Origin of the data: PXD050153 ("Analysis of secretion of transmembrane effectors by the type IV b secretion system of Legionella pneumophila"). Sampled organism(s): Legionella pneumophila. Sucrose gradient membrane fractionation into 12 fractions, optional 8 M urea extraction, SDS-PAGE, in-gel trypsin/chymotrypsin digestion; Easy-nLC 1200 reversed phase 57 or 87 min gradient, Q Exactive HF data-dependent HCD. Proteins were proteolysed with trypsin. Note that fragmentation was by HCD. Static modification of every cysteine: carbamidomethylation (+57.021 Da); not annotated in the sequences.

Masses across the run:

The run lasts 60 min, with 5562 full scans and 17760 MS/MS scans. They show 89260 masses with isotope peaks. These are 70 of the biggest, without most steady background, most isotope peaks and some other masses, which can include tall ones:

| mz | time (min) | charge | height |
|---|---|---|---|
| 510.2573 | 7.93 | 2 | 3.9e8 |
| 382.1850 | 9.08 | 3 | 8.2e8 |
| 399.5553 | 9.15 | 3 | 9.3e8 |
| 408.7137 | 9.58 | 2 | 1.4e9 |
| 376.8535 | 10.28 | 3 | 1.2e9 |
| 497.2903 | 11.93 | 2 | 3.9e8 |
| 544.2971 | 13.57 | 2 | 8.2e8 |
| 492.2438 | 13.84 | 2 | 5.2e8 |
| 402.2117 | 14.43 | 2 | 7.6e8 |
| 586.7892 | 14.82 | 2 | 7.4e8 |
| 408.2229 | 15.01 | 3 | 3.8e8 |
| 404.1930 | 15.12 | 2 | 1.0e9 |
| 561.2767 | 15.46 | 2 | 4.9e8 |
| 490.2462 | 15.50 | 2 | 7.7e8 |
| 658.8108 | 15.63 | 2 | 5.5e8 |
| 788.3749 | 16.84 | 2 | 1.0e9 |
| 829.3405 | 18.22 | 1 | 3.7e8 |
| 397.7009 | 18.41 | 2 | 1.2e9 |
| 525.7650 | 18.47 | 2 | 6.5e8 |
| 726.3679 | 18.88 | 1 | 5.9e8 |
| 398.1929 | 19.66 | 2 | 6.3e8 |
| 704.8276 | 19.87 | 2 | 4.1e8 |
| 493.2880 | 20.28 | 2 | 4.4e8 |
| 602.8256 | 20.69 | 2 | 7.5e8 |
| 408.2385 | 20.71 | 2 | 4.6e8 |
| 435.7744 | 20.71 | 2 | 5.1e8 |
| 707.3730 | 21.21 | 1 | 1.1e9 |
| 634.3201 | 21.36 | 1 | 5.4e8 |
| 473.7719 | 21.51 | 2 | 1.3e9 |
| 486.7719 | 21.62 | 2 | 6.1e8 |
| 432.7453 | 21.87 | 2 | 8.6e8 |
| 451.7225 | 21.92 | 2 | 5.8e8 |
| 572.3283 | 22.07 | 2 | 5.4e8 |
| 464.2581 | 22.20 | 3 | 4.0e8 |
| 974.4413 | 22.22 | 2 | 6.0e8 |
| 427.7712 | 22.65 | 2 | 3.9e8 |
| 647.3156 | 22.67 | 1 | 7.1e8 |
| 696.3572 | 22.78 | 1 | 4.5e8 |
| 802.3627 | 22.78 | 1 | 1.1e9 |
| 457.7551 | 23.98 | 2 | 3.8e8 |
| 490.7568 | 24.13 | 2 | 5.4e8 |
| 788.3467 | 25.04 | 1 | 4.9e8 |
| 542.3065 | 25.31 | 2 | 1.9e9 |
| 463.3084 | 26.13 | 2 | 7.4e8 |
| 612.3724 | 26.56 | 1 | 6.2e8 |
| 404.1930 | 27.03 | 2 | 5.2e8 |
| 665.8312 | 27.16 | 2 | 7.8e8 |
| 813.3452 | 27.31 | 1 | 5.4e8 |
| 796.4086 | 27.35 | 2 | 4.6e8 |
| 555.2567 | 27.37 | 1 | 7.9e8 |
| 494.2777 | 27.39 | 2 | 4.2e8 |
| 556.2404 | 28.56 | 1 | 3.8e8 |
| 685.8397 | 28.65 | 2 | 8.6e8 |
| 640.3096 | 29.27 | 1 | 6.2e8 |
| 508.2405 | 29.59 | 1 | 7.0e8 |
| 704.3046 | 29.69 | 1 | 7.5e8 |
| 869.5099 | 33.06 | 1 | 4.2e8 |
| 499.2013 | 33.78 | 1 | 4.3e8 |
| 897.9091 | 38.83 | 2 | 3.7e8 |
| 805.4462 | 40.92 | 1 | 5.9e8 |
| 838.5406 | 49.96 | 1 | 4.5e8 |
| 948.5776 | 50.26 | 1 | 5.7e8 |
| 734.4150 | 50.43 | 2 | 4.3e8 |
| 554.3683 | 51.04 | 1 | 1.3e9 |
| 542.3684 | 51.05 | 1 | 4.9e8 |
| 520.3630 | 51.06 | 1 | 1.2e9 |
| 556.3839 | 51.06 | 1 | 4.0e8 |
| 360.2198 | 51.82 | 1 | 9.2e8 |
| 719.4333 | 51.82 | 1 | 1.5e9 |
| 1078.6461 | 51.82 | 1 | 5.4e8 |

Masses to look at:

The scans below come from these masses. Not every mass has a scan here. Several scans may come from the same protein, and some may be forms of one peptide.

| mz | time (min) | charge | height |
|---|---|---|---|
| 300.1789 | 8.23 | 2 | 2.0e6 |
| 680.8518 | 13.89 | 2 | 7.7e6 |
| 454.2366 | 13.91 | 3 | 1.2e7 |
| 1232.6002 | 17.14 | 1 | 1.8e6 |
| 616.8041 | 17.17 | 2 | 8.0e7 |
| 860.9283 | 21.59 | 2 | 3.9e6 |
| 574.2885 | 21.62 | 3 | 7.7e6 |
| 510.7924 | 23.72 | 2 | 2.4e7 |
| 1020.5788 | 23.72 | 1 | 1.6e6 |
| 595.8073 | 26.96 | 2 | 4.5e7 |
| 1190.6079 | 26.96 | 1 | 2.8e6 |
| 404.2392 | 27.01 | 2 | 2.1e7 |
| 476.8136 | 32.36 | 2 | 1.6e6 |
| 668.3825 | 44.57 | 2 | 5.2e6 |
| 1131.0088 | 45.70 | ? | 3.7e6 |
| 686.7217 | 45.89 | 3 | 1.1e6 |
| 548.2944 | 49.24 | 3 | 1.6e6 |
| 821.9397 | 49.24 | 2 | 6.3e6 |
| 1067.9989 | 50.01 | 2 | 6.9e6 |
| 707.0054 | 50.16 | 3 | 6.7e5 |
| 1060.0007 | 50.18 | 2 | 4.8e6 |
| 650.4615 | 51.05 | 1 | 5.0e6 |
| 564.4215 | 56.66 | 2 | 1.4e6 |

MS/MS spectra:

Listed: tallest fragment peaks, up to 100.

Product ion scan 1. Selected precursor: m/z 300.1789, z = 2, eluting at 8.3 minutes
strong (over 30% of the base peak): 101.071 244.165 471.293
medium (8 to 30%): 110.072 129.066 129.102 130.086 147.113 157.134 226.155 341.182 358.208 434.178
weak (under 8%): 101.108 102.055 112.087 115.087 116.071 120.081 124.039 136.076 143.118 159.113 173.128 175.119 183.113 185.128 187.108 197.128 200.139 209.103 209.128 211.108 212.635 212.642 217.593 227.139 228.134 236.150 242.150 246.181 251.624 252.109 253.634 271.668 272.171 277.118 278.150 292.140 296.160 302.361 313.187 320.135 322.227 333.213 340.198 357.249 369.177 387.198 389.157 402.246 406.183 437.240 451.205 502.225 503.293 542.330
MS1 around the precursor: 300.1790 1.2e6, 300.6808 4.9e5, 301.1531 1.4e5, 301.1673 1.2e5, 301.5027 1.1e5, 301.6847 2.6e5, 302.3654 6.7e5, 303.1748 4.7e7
Peptide: unidentified

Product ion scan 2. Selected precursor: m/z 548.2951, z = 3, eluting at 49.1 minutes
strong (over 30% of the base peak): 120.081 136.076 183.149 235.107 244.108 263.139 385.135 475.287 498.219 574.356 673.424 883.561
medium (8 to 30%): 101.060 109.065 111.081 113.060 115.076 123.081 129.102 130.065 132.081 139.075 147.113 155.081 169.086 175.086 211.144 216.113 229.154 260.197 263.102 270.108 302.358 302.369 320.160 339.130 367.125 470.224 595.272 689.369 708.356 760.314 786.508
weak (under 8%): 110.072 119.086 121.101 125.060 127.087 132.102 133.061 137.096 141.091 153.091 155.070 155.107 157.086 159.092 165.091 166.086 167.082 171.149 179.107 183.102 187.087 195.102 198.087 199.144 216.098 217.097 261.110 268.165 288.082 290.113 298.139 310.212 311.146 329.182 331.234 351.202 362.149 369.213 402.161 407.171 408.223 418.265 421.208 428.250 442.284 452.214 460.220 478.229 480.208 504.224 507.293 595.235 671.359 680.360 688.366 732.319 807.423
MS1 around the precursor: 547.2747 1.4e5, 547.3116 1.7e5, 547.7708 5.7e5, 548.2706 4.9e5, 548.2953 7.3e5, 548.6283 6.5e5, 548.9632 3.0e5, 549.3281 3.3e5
Peptide: DFPGDDIPIVVGSALK
How sure: 0.99
Source protein: Elongation factor Tu (tuf1, Q5ZYP5)
Annotation:
235.107: a2
385.135: internal PGDD
673.424: y7
574.356: y6
498.219: internal PGDDI
883.561: y9
475.287: y5
120.081: imm(F)
595.272: internal PGDDIP
263.102: b2
270.108: internal PGD
760.314: b7
129.102: y1-H2O
786.508: y8
260.197: y2
147.113: y1
198.087: internal GSA-H2O
442.284: y9++
310.212: internal PIV
329.182: internal GSAL
418.265: y4
331.234: y3
732.319: a7
288.082: internal GDD
216.098: internal GSA

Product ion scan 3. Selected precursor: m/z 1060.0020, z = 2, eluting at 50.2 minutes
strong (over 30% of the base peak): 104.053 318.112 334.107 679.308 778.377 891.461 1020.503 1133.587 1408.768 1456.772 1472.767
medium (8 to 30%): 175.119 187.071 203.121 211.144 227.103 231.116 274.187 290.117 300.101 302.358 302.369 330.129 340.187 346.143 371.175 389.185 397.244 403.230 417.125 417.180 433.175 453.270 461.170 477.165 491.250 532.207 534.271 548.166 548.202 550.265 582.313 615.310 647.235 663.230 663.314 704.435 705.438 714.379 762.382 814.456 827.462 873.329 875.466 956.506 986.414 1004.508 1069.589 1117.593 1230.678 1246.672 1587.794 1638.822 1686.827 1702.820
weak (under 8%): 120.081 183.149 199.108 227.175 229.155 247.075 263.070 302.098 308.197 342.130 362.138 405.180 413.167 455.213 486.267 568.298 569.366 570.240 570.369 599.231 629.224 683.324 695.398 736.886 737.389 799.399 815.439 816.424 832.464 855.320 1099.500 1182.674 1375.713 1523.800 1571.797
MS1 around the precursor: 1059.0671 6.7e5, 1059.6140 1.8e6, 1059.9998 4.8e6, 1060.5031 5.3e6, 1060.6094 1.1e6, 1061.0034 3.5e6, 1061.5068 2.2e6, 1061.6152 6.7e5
Peptide: ADMVDDPELLELVEM(+15.99)EVR
How sure: 0.99
Source protein: Elongation factor Tu (tuf1, Q5ZYP5)
Annotation:
318.112: b3
104.053: imm(M)
1472.767: y12
1020.503: y8
679.308: y5
1133.587: y9
1408.768: y12-CH4SO
891.461: y7
778.377: y6
175.119: y1
340.187: internal PEL
389.185: a4
227.103: internal PE
274.187: y2
417.180: b4
956.506: y8-CH4SO
1069.589: y9-CH4SO
1246.672: y10
346.143: internal DMV
461.170: internal DMVD
550.265: y4
403.230: y3
615.310: y5-CH4SO
203.121: internal MV-CO
1702.820: y14
827.462: y7-CH4SO
647.235: b6
1638.822: y14-CH4SO
187.071: b2
714.379: y6-CH4SO
986.414: b9
532.207: b5
1587.794: y13
231.116: internal MV
290.117: a3
330.129: internal VDD
582.313: internal PELLE
300.101: b3-H2O
453.270: internal PELL
873.329: b8
1182.674: y10-CH4SO
737.389: y12++ isotope
695.398: internal PELLEL
247.075: internal DM
342.130: internal DPE
736.886: y12++
1523.800: y13-CH4SO
227.175: internal LL
629.224: b6-H2O
455.213: internal DPEL
1375.713: y11
486.267: y4-CH4SO
199.108: internal PE-CO
1099.500: b10
855.320: b8-H2O

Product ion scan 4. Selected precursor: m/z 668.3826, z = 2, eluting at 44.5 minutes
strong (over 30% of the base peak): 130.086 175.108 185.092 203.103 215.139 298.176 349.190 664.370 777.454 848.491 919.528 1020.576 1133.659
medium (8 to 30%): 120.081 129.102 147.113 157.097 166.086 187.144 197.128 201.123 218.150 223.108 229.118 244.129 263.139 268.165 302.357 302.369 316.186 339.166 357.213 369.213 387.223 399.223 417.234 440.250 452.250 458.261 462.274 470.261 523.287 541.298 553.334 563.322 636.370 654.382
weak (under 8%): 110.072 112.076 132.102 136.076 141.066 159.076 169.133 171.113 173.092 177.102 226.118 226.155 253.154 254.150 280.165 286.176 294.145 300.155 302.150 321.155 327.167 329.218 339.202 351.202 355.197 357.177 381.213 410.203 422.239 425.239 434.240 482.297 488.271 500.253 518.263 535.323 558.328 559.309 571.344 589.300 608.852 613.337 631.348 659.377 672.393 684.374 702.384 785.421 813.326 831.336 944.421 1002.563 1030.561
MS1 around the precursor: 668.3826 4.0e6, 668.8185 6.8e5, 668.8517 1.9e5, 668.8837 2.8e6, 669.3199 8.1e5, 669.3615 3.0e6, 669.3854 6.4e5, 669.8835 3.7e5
Peptide: TTLTAAITTIMAK
How sure: 0.99
Source protein: Elongation factor Tu (tuf1, Q5ZYP5)
Annotation:
1020.576: y10
298.176: b3-H2O
848.491: y8
919.528: y9
203.103: b2
777.454: y7
185.092: b2-H2O
664.370: y6
175.108: a2
130.086: y1-NH3
349.190: y3
1133.659: y11
215.139: internal TL
187.144: internal TL-CO
563.322: y5
541.298: b6-H2O
399.223: b4-H2O
316.186: b3
654.382: b7-H2O
218.150: y2
462.274: y4
357.213: internal LTAA
197.128: internal TL-H2O
417.234: b4
129.102: y1-H2O
147.113: y1
201.123: y2-NH3
470.261: b5-H2O
268.165: internal LTA-H2O
387.223: internal TLTA
244.129: internal TAA
173.092: internal TA
559.309: b6
558.328: y11-H2O++
286.176: internal LTA
672.393: b7
1002.563: y10-H2O
226.118: internal TAA-H2O
488.271: b5
659.377: parent-H2O++
608.852: y12-H2O++

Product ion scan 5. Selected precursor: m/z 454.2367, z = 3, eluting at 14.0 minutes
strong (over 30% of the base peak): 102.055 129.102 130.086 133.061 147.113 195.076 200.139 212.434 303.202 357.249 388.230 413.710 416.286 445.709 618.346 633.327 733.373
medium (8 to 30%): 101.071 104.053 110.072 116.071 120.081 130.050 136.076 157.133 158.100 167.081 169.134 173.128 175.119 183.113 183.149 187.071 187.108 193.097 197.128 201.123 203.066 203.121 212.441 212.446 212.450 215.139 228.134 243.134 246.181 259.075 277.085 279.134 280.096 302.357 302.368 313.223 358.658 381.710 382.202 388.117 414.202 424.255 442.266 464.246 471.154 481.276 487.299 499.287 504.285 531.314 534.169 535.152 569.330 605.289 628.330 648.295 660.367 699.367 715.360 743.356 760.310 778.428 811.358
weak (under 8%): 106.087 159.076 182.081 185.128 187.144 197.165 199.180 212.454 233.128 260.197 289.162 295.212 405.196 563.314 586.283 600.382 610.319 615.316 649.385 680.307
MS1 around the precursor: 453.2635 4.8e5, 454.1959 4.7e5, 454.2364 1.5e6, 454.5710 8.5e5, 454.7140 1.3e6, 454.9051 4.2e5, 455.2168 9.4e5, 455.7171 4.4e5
Peptide: KALEGEDSDIGVK
How sure: 0.99
Source protein: Elongation factor Tu (tuf1, Q5ZYP5)
Annotation:
147.113: y1
129.102: y1-H2O
303.202: y3
102.055: imm(E)
733.373: y7
130.086: y1-NH3
416.286: y4
618.346: y6
200.139: b2
531.314: y5
499.287: b5
313.223: b3
442.266: b4
481.276: b5-H2O
424.255: b4-H2O
628.330: b6
743.356: b7
715.360: y7-H2O
183.113: b2-NH3
246.181: y2
295.212: b3-H2O
610.319: b6-H2O

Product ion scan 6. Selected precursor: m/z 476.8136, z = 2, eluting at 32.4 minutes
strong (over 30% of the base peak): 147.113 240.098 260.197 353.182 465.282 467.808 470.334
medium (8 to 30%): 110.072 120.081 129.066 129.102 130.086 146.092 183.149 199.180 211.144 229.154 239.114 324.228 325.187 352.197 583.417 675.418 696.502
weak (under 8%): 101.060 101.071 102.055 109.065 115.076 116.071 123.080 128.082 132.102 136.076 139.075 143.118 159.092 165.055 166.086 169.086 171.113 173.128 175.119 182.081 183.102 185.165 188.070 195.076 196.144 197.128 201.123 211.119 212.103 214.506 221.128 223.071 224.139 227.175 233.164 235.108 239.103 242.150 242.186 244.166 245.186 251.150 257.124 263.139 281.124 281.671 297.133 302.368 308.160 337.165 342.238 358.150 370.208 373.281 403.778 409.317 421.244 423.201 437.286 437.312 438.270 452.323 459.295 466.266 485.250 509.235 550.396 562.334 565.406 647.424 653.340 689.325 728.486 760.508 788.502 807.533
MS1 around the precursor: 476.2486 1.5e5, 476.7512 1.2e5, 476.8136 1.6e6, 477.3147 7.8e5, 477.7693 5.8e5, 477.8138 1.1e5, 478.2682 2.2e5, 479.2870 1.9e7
Peptide: QQIIPILK
How sure: 0.99
Source protein: MFS transporter (I8Y58_000095, A0AAN5KNF9)
Annotation:
470.334: y4
260.197: y2
467.808: parent-H2O++
240.098: b2-NH3
353.182: b3-NH3
147.113: y1
465.282: b4-H2O
583.417: y5
675.418: b6-H2O
129.102: y1-H2O
696.502: y6
324.228: internal IIP
211.144: internal IP
130.086: y1-NH3
239.114: b2-H2O
199.180: internal II-CO
183.149: internal IP-CO
352.197: b3-H2O
101.071: a1
242.186: y2-H2O
257.124: b2
788.502: b7-H2O
562.334: b5-H2O
437.312: internal IIPI
227.175: internal II
373.281: y3
466.266: b4-NH3
370.208: b3
807.533: y7-NH3
452.323: y4-H2O
242.150: internal QI

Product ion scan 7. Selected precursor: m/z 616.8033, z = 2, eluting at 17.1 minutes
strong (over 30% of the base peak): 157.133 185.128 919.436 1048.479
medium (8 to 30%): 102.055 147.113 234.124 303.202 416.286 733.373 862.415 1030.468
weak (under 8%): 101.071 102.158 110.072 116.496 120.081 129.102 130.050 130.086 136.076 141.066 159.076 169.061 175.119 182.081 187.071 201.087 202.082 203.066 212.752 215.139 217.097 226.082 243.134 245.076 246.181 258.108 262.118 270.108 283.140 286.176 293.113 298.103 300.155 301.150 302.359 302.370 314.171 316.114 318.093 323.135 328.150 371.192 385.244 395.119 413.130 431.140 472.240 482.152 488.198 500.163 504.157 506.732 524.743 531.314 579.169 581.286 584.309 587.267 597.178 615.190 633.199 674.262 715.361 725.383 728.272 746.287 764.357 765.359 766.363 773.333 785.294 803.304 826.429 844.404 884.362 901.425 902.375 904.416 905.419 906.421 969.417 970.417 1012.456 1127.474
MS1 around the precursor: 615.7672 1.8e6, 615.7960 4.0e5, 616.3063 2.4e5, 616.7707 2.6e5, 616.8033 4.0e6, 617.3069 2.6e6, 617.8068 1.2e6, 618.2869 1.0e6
Against scan 5, the neutral mass is about 128.10 Da lighter. The peaks in common include scan 5's y1, y2, y3, y4, y5 and y7. Moved by the same mass: that scan's b3 to 185.128 (b2 here), b4 to 314.171 (b3 here), b5 to 371.192 (b4 here).
Peptide: ALEGEDSDIGVK
How sure: 0.99
Source protein: Elongation factor Tu (tuf1, Q5ZYP5)
Annotation:
157.133: a2
919.436: y9
185.128: b2
1048.479: y10
733.373: y7
303.202: y3
416.286: y4
147.113: y1
1030.468: y10-H2O
862.415: y8
102.055: imm(E)
531.314: y5
187.071: internal EG
243.134: internal LE
215.139: internal LE-CO
129.102: y1-H2O
298.103: internal EGE-H2O
130.086: y1-NH3
169.061: internal EG-H2O
159.076: internal EG-CO
314.171: b3
524.743: y10++
246.181: y2
715.361: y7-H2O
901.425: y9-H2O
300.155: internal LEG
318.093: internal DSD
844.404: y8-H2O
581.286: y11++
316.114: internal EGE
371.192: b4
969.417: b10-H2O
431.140: internal EGED
286.176: a3
203.066: internal DS
245.076: internal ED

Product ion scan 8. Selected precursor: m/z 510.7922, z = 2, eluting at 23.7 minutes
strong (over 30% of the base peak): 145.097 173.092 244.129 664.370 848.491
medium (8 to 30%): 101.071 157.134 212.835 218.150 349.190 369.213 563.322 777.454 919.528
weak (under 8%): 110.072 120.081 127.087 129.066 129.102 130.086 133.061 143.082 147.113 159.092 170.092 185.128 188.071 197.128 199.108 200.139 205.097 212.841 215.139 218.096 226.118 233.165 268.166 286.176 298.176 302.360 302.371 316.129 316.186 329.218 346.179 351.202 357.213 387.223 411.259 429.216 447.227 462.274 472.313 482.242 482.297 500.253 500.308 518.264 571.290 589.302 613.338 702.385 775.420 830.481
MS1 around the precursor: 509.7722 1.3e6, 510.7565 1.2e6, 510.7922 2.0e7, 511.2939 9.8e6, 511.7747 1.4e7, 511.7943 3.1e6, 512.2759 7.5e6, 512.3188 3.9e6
Relative to scan 4, this peptide measures about 315.18 Da lighter. Shared peaks include scan 4's y2, y3, y4, y5, y6, y7, y8 and y9. Shifted by that mass: scan 4's b5 to 173.092 (b2 here), b6 to 244.129 (b3 here), b7 to 357.213 (b4 here).
Peptide: TAAITTIMAK
How sure: 0.99
Source protein: Elongation factor Tu (tuf1, Q5ZYP5)
Annotation:
145.097: a2
173.092: b2
664.370: y6
848.491: y8
244.129: b3
777.454: y7
157.134: internal AI-CO
349.190: y3
563.322: y5
919.528: y9
218.150: y2
462.274: y4
298.176: internal ITT-H2O
185.128: internal AI
147.113: y1
316.186: internal ITT
129.102: y1-H2O
329.218: a4
226.118: b3-H2O
357.213: b4
387.223: internal AITT
143.082: internal AA
215.139: internal IT
447.227: internal TTIM
130.086: y1-NH3
197.128: internal IT-H2O
268.166: internal AIT-H2O
830.481: y8-H2O
286.176: internal AIT
200.139: y2-H2O
346.179: internal TIM

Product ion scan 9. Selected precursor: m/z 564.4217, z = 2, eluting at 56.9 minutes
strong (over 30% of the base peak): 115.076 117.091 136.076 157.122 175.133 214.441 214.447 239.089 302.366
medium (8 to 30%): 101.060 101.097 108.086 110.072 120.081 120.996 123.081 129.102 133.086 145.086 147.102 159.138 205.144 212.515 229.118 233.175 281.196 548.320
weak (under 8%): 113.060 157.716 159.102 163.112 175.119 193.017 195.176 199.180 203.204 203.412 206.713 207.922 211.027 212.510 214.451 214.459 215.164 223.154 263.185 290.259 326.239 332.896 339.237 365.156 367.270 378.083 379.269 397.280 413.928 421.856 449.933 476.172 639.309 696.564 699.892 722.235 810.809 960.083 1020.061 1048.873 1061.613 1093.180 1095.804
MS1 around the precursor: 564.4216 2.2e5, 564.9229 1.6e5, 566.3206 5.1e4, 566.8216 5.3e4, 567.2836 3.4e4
Peptide: unassigned

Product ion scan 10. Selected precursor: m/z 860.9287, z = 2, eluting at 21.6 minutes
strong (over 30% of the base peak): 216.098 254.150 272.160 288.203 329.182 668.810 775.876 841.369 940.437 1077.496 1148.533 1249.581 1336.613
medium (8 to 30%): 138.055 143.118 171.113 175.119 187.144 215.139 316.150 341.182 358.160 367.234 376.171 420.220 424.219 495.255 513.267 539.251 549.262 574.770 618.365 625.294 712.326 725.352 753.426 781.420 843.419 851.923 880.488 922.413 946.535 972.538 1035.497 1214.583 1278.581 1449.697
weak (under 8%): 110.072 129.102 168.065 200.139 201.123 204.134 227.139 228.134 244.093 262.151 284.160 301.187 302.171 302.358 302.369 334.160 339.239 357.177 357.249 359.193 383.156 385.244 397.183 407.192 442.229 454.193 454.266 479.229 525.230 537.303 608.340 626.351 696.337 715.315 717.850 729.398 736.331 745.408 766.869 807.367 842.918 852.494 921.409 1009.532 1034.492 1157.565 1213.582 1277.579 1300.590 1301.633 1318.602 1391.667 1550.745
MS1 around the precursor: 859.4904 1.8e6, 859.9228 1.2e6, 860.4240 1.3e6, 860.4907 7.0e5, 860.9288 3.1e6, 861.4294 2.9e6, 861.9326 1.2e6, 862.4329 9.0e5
Peptide: GITISTAHVEYESASR
How sure: 0.99
Source protein: Elongation factor Tu (tuf1, Q5ZYP5)
Annotation:
1077.496: y9
1336.613: y12
272.160: b3
940.437: y8
841.369: y7
1148.533: y10
775.876: y14++
1249.581: y11
254.150: b3-H2O
668.810: y12++
712.326: y6
143.118: a2
725.352: y13++
175.119: y1
420.220: y4
171.113: b2
539.251: y9++
367.234: b4-H2O
781.420: b8
187.144: internal IT-CO
880.488: b9
851.923: parent-H2O++
1449.697: y13
215.139: internal IT
625.294: y11++
549.262: y5
753.426: a8
574.770: y10++
1009.532: b10
385.244: b4
110.072: imm(H)
284.160: internal TIS-H2O
302.171: internal TIS
626.351: b7-H2O
1550.745: y14
1318.602: y12-H2O
262.151: y2
357.249: a4
454.266: b5-H2O
201.123: internal IS
852.494: a9
1301.633: b12
397.183: internal STAH
766.869: y14-H2O++

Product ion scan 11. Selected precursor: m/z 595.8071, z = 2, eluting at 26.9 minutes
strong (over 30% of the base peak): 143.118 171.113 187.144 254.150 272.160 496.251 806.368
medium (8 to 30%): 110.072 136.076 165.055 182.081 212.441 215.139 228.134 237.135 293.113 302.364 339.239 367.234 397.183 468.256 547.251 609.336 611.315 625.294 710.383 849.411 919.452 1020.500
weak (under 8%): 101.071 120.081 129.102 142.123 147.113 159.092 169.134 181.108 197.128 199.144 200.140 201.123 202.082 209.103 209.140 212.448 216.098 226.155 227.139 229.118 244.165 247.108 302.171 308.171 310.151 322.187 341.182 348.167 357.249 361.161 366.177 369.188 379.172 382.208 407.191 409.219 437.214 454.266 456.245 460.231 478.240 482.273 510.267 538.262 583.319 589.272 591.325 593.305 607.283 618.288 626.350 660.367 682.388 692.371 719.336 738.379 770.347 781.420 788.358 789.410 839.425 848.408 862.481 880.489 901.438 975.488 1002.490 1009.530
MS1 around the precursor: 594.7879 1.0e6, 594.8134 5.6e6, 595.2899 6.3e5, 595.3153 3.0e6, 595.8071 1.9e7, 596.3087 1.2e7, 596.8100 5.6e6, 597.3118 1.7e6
Against scan 10, this peptide measures about 530.24 Da lighter. Recurring here: that scan's b2, b3, b8, b9 and b10. Moved by the same mass: scan 10's y6 to 182.081 (y1 here), y9 to 547.251 (y4 here), y10 to 618.288 (y5 here), y11 to 719.336 (y6 here), y12 to 806.368 (y7 here).
Peptide: GITISTAHVEY
How sure: 0.99
Source protein: Elongation factor Tu (tuf1, Q5ZYP5)
Annotation:
143.118: a2
187.144: internal IT-CO
806.368: y7
171.113: b2
254.150: b3-H2O
272.160: b3
397.183: internal STAH
547.251: y4
215.139: internal IT
182.081: y1
1020.500: y9
919.452: y8
110.072: imm(H)
293.113: y2-H2O
367.234: b4-H2O
136.076: imm(Y)
237.135: internal HV
719.336: y6
618.288: y5
310.151: internal TAH
308.171: internal AHV
409.219: internal TAHV
209.103: internal AH
1009.530: b10
788.358: y7-H2O
366.177: internal HVE
437.214: internal AHVE
382.208: b8-H2O++
201.123: internal IS
229.118: internal VE
302.171: internal TIS
880.489: b9
244.165: a3
209.140: internal HV-CO
781.420: b8
460.231: y8++
626.350: b7-H2O
197.128: internal IT-H2O
1002.490: y9-H2O
348.167: internal HVE-H2O
181.108: internal AH-CO
454.266: b5-H2O
862.481: b9-H2O
901.438: y8-H2O

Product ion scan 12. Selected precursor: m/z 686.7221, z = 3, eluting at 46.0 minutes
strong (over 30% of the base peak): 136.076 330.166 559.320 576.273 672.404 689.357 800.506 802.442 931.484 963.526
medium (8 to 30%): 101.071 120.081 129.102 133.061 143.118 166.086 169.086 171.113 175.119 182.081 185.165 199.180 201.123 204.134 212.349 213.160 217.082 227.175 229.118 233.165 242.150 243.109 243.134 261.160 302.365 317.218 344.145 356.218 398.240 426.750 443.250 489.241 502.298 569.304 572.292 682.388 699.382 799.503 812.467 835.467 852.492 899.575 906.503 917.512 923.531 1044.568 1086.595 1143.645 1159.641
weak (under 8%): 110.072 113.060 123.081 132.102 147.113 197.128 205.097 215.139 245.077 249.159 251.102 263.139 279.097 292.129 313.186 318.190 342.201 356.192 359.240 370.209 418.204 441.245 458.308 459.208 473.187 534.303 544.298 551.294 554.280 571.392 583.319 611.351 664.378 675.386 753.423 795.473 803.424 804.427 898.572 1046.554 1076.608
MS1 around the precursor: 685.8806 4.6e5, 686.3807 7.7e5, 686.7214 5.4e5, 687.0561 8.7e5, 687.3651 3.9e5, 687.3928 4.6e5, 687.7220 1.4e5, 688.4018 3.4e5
Peptide: TTLTAAITTIM(+15.99)AKKYGGTAK via the M+1 peak
How sure: 0.35
Source protein: Elongation factor Tu (tuf1, Q5ZYP5), if the peptide is right
Annotation:
136.076: imm(Y)
835.467: y8-NH3
923.531: y9
852.492: y8
201.123: y2-NH3
906.503: y9-NH3
426.750: y8++
129.102: y1-H2O
147.113: y1
583.319: y11-H2O++

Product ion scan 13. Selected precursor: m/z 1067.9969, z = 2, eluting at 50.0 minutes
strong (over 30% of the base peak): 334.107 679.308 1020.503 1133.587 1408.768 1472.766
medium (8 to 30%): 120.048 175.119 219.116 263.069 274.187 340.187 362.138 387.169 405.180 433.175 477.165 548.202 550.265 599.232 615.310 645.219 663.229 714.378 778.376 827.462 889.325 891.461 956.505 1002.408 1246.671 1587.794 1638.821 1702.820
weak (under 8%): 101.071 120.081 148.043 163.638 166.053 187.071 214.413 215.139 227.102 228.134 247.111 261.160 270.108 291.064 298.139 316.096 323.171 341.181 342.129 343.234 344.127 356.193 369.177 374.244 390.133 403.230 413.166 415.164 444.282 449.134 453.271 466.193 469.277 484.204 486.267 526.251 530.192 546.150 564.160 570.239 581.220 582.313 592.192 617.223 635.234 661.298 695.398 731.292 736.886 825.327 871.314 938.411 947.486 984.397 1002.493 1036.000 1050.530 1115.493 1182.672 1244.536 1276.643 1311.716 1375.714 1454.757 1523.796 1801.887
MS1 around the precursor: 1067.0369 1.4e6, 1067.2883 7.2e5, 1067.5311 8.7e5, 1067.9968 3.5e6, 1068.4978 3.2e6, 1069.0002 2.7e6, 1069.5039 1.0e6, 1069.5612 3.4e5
Relative to scan 3, the neutral mass is about 15.99 Da heavier. Recurring here: scan 3's y8, y9, y10, y11, y12, y12++, y13 and y14. Moved by the same mass: that scan's b3 to 334.107, b4 to 433.175, b5 to 548.202, b6 to 663.229, b8 to 889.325.
Peptide: ADM(+15.99)VDDPELLELVEM(+15.99)EVR
How sure: 0.99
Source protein: Elongation factor Tu (tuf1, Q5ZYP5)
Annotation:
334.107: b3
1472.766: y12
1020.503: y8
1408.768: y12-CH4SO
1133.587: y9
679.308: y5
891.461: y7
778.376: y6
477.165: internal DM(+15.99)VD
663.229: b6
433.175: b4
1246.671: y10
405.180: a4
956.505: y8-CH4SO
362.138: internal DM(+15.99)V
548.202: b5
1702.820: y14
615.310: y5-CH4SO
263.069: internal DM(+15.99)
175.119: y1
599.232: b6-CH4SO
550.265: y4
1587.794: y13
274.187: y2
827.462: y7-CH4SO
1002.408: b9
219.116: internal M(+15.99)V-CO
645.219: b6-H2O
714.378: y6-CH4SO
340.187: internal PEL
1638.821: y14-CH4SO
889.325: b8
1182.672: y10-CH4SO
403.230: y3
247.111: internal M(+15.99)V
227.102: internal PE
1523.796: y13-CH4SO
270.108: b3-CH4SO
1115.493: b10
484.204: b5-CH4SO
1375.714: y11
582.313: internal PELLE
736.886: y12++
486.267: y4-CH4SO
530.192: b5-H2O
316.096: b3-H2O
1244.536: b11
1801.887: y15
453.271: internal PELL
415.164: b4-H2O
695.398: internal PELLEL
938.411: b9-CH4SO
1002.493: y8-H2O
1454.757: y12-H2O
871.314: b8-H2O
342.129: internal DPE
1311.716: y11-CH4SO
984.397: b9-H2O
1036.000: parent-CH4SO++
635.234: a6
369.177: b4-CH4SO
825.327: b8-CH4SO
187.071: b2
661.298: y5-H2O

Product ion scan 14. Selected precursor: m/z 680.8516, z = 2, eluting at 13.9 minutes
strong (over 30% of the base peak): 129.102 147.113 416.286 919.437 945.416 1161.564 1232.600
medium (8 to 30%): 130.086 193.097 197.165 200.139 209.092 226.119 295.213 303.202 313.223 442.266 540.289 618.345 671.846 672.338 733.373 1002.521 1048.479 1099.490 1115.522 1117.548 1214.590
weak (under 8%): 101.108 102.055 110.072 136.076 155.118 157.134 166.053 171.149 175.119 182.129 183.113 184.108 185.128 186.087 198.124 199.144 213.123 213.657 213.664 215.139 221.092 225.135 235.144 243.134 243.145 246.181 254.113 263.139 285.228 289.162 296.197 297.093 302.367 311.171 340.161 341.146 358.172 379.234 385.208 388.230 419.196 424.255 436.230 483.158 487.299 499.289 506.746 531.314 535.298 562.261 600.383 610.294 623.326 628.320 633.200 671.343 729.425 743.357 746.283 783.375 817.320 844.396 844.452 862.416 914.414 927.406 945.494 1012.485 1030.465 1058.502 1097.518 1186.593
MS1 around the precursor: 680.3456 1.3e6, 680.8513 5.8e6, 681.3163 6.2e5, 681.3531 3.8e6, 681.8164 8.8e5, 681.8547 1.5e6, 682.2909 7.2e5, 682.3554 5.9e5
Same neutral mass as scan 5, in a different charge state and at about the same time. Recurring here: that scan's b7, y1, y2, y3, y4, y5, y6 and y7.
Peptide: KALEGEDSDIGVK
How sure: 0.99
Source protein: Elongation factor Tu (tuf1, Q5ZYP5)
Annotation:
129.102: y1-H2O
416.286: y4
919.437: y9
945.416: b9
1161.564: y11
147.113: y1
1232.600: y12
1048.479: y10
303.202: y3
1115.522: b11
672.338: parent-NH3++
618.345: y6
200.139: b2
130.086: y1-NH3
313.223: b3
1214.590: b12
671.846: parent-H2O++
295.213: b3-H2O
442.266: b4
733.373: y7
743.357: b7
101.108: a1
246.181: y2
183.113: b2-NH3
1030.465: y10-H2O
182.129: b2-H2O
424.255: b4-H2O
862.416: y8
1058.502: b10
243.134: internal LE
185.128: internal AL
927.406: b9-H2O
157.134: internal AL-CO
296.197: b3-NH3
215.139: internal LE-CO
531.314: y5
385.208: internal DIGV
285.228: a3
102.055: imm(E)
499.289: b5
1186.593: a12
1097.518: b11-H2O

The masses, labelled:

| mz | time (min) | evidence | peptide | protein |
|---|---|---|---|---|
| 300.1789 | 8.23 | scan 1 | unknown | - |
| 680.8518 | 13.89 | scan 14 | KALEGEDSDIGVK | tuf1 |
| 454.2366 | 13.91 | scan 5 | KALEGEDSDIGVK | tuf1 |
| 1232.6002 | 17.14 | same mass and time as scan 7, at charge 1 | ALEGEDSDIGVK | tuf1 |
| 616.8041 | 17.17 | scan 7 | ALEGEDSDIGVK | tuf1 |
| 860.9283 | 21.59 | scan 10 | GITISTAHVEYESASR | tuf1 |
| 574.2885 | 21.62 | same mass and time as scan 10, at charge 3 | GITISTAHVEYESASR | tuf1 |
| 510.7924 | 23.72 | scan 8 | TAAITTIMAK | tuf1 |
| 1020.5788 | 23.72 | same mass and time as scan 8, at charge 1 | TAAITTIMAK | tuf1 |
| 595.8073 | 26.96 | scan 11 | GITISTAHVEY | tuf1 |
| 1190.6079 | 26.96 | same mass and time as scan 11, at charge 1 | GITISTAHVEY | tuf1 |
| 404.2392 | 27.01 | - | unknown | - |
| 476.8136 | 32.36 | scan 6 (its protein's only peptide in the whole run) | QQIIPILK | MFS transporter (A0AAN5KNF9) (rests on one peptide) |
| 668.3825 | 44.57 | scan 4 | TTLTAAITTIMAK | tuf1 |
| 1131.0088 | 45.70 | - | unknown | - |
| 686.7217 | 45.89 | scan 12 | TTLTAAITTIM(+15.99)AKKYGGTAK via the M+1 peak (only a guess) | tuf1, if the peptide is right |
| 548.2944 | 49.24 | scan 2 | DFPGDDIPIVVGSALK | tuf1 |
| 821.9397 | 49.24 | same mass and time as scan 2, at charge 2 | DFPGDDIPIVVGSALK | tuf1 |
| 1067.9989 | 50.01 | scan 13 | ADM(+15.99)VDDPELLELVEM(+15.99)EVR | tuf1 |
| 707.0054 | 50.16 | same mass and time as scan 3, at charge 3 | ADMVDDPELLELVEM(+15.99)EVR | tuf1 |
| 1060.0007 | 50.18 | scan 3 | ADMVDDPELLELVEM(+15.99)EVR | tuf1 |
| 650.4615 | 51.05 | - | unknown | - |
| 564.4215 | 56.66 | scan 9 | unknown | - |

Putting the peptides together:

- Scans 2, 3, 4, 5, 7, 8, 10, 11, 13 and 14: 8 peptides of Elongation factor Tu (tuf1, Q5ZYP5). These scans cover residues 26-38, 60-75, 138-155 and 162-189 of its 396 residues. Scan 12 may belong here too.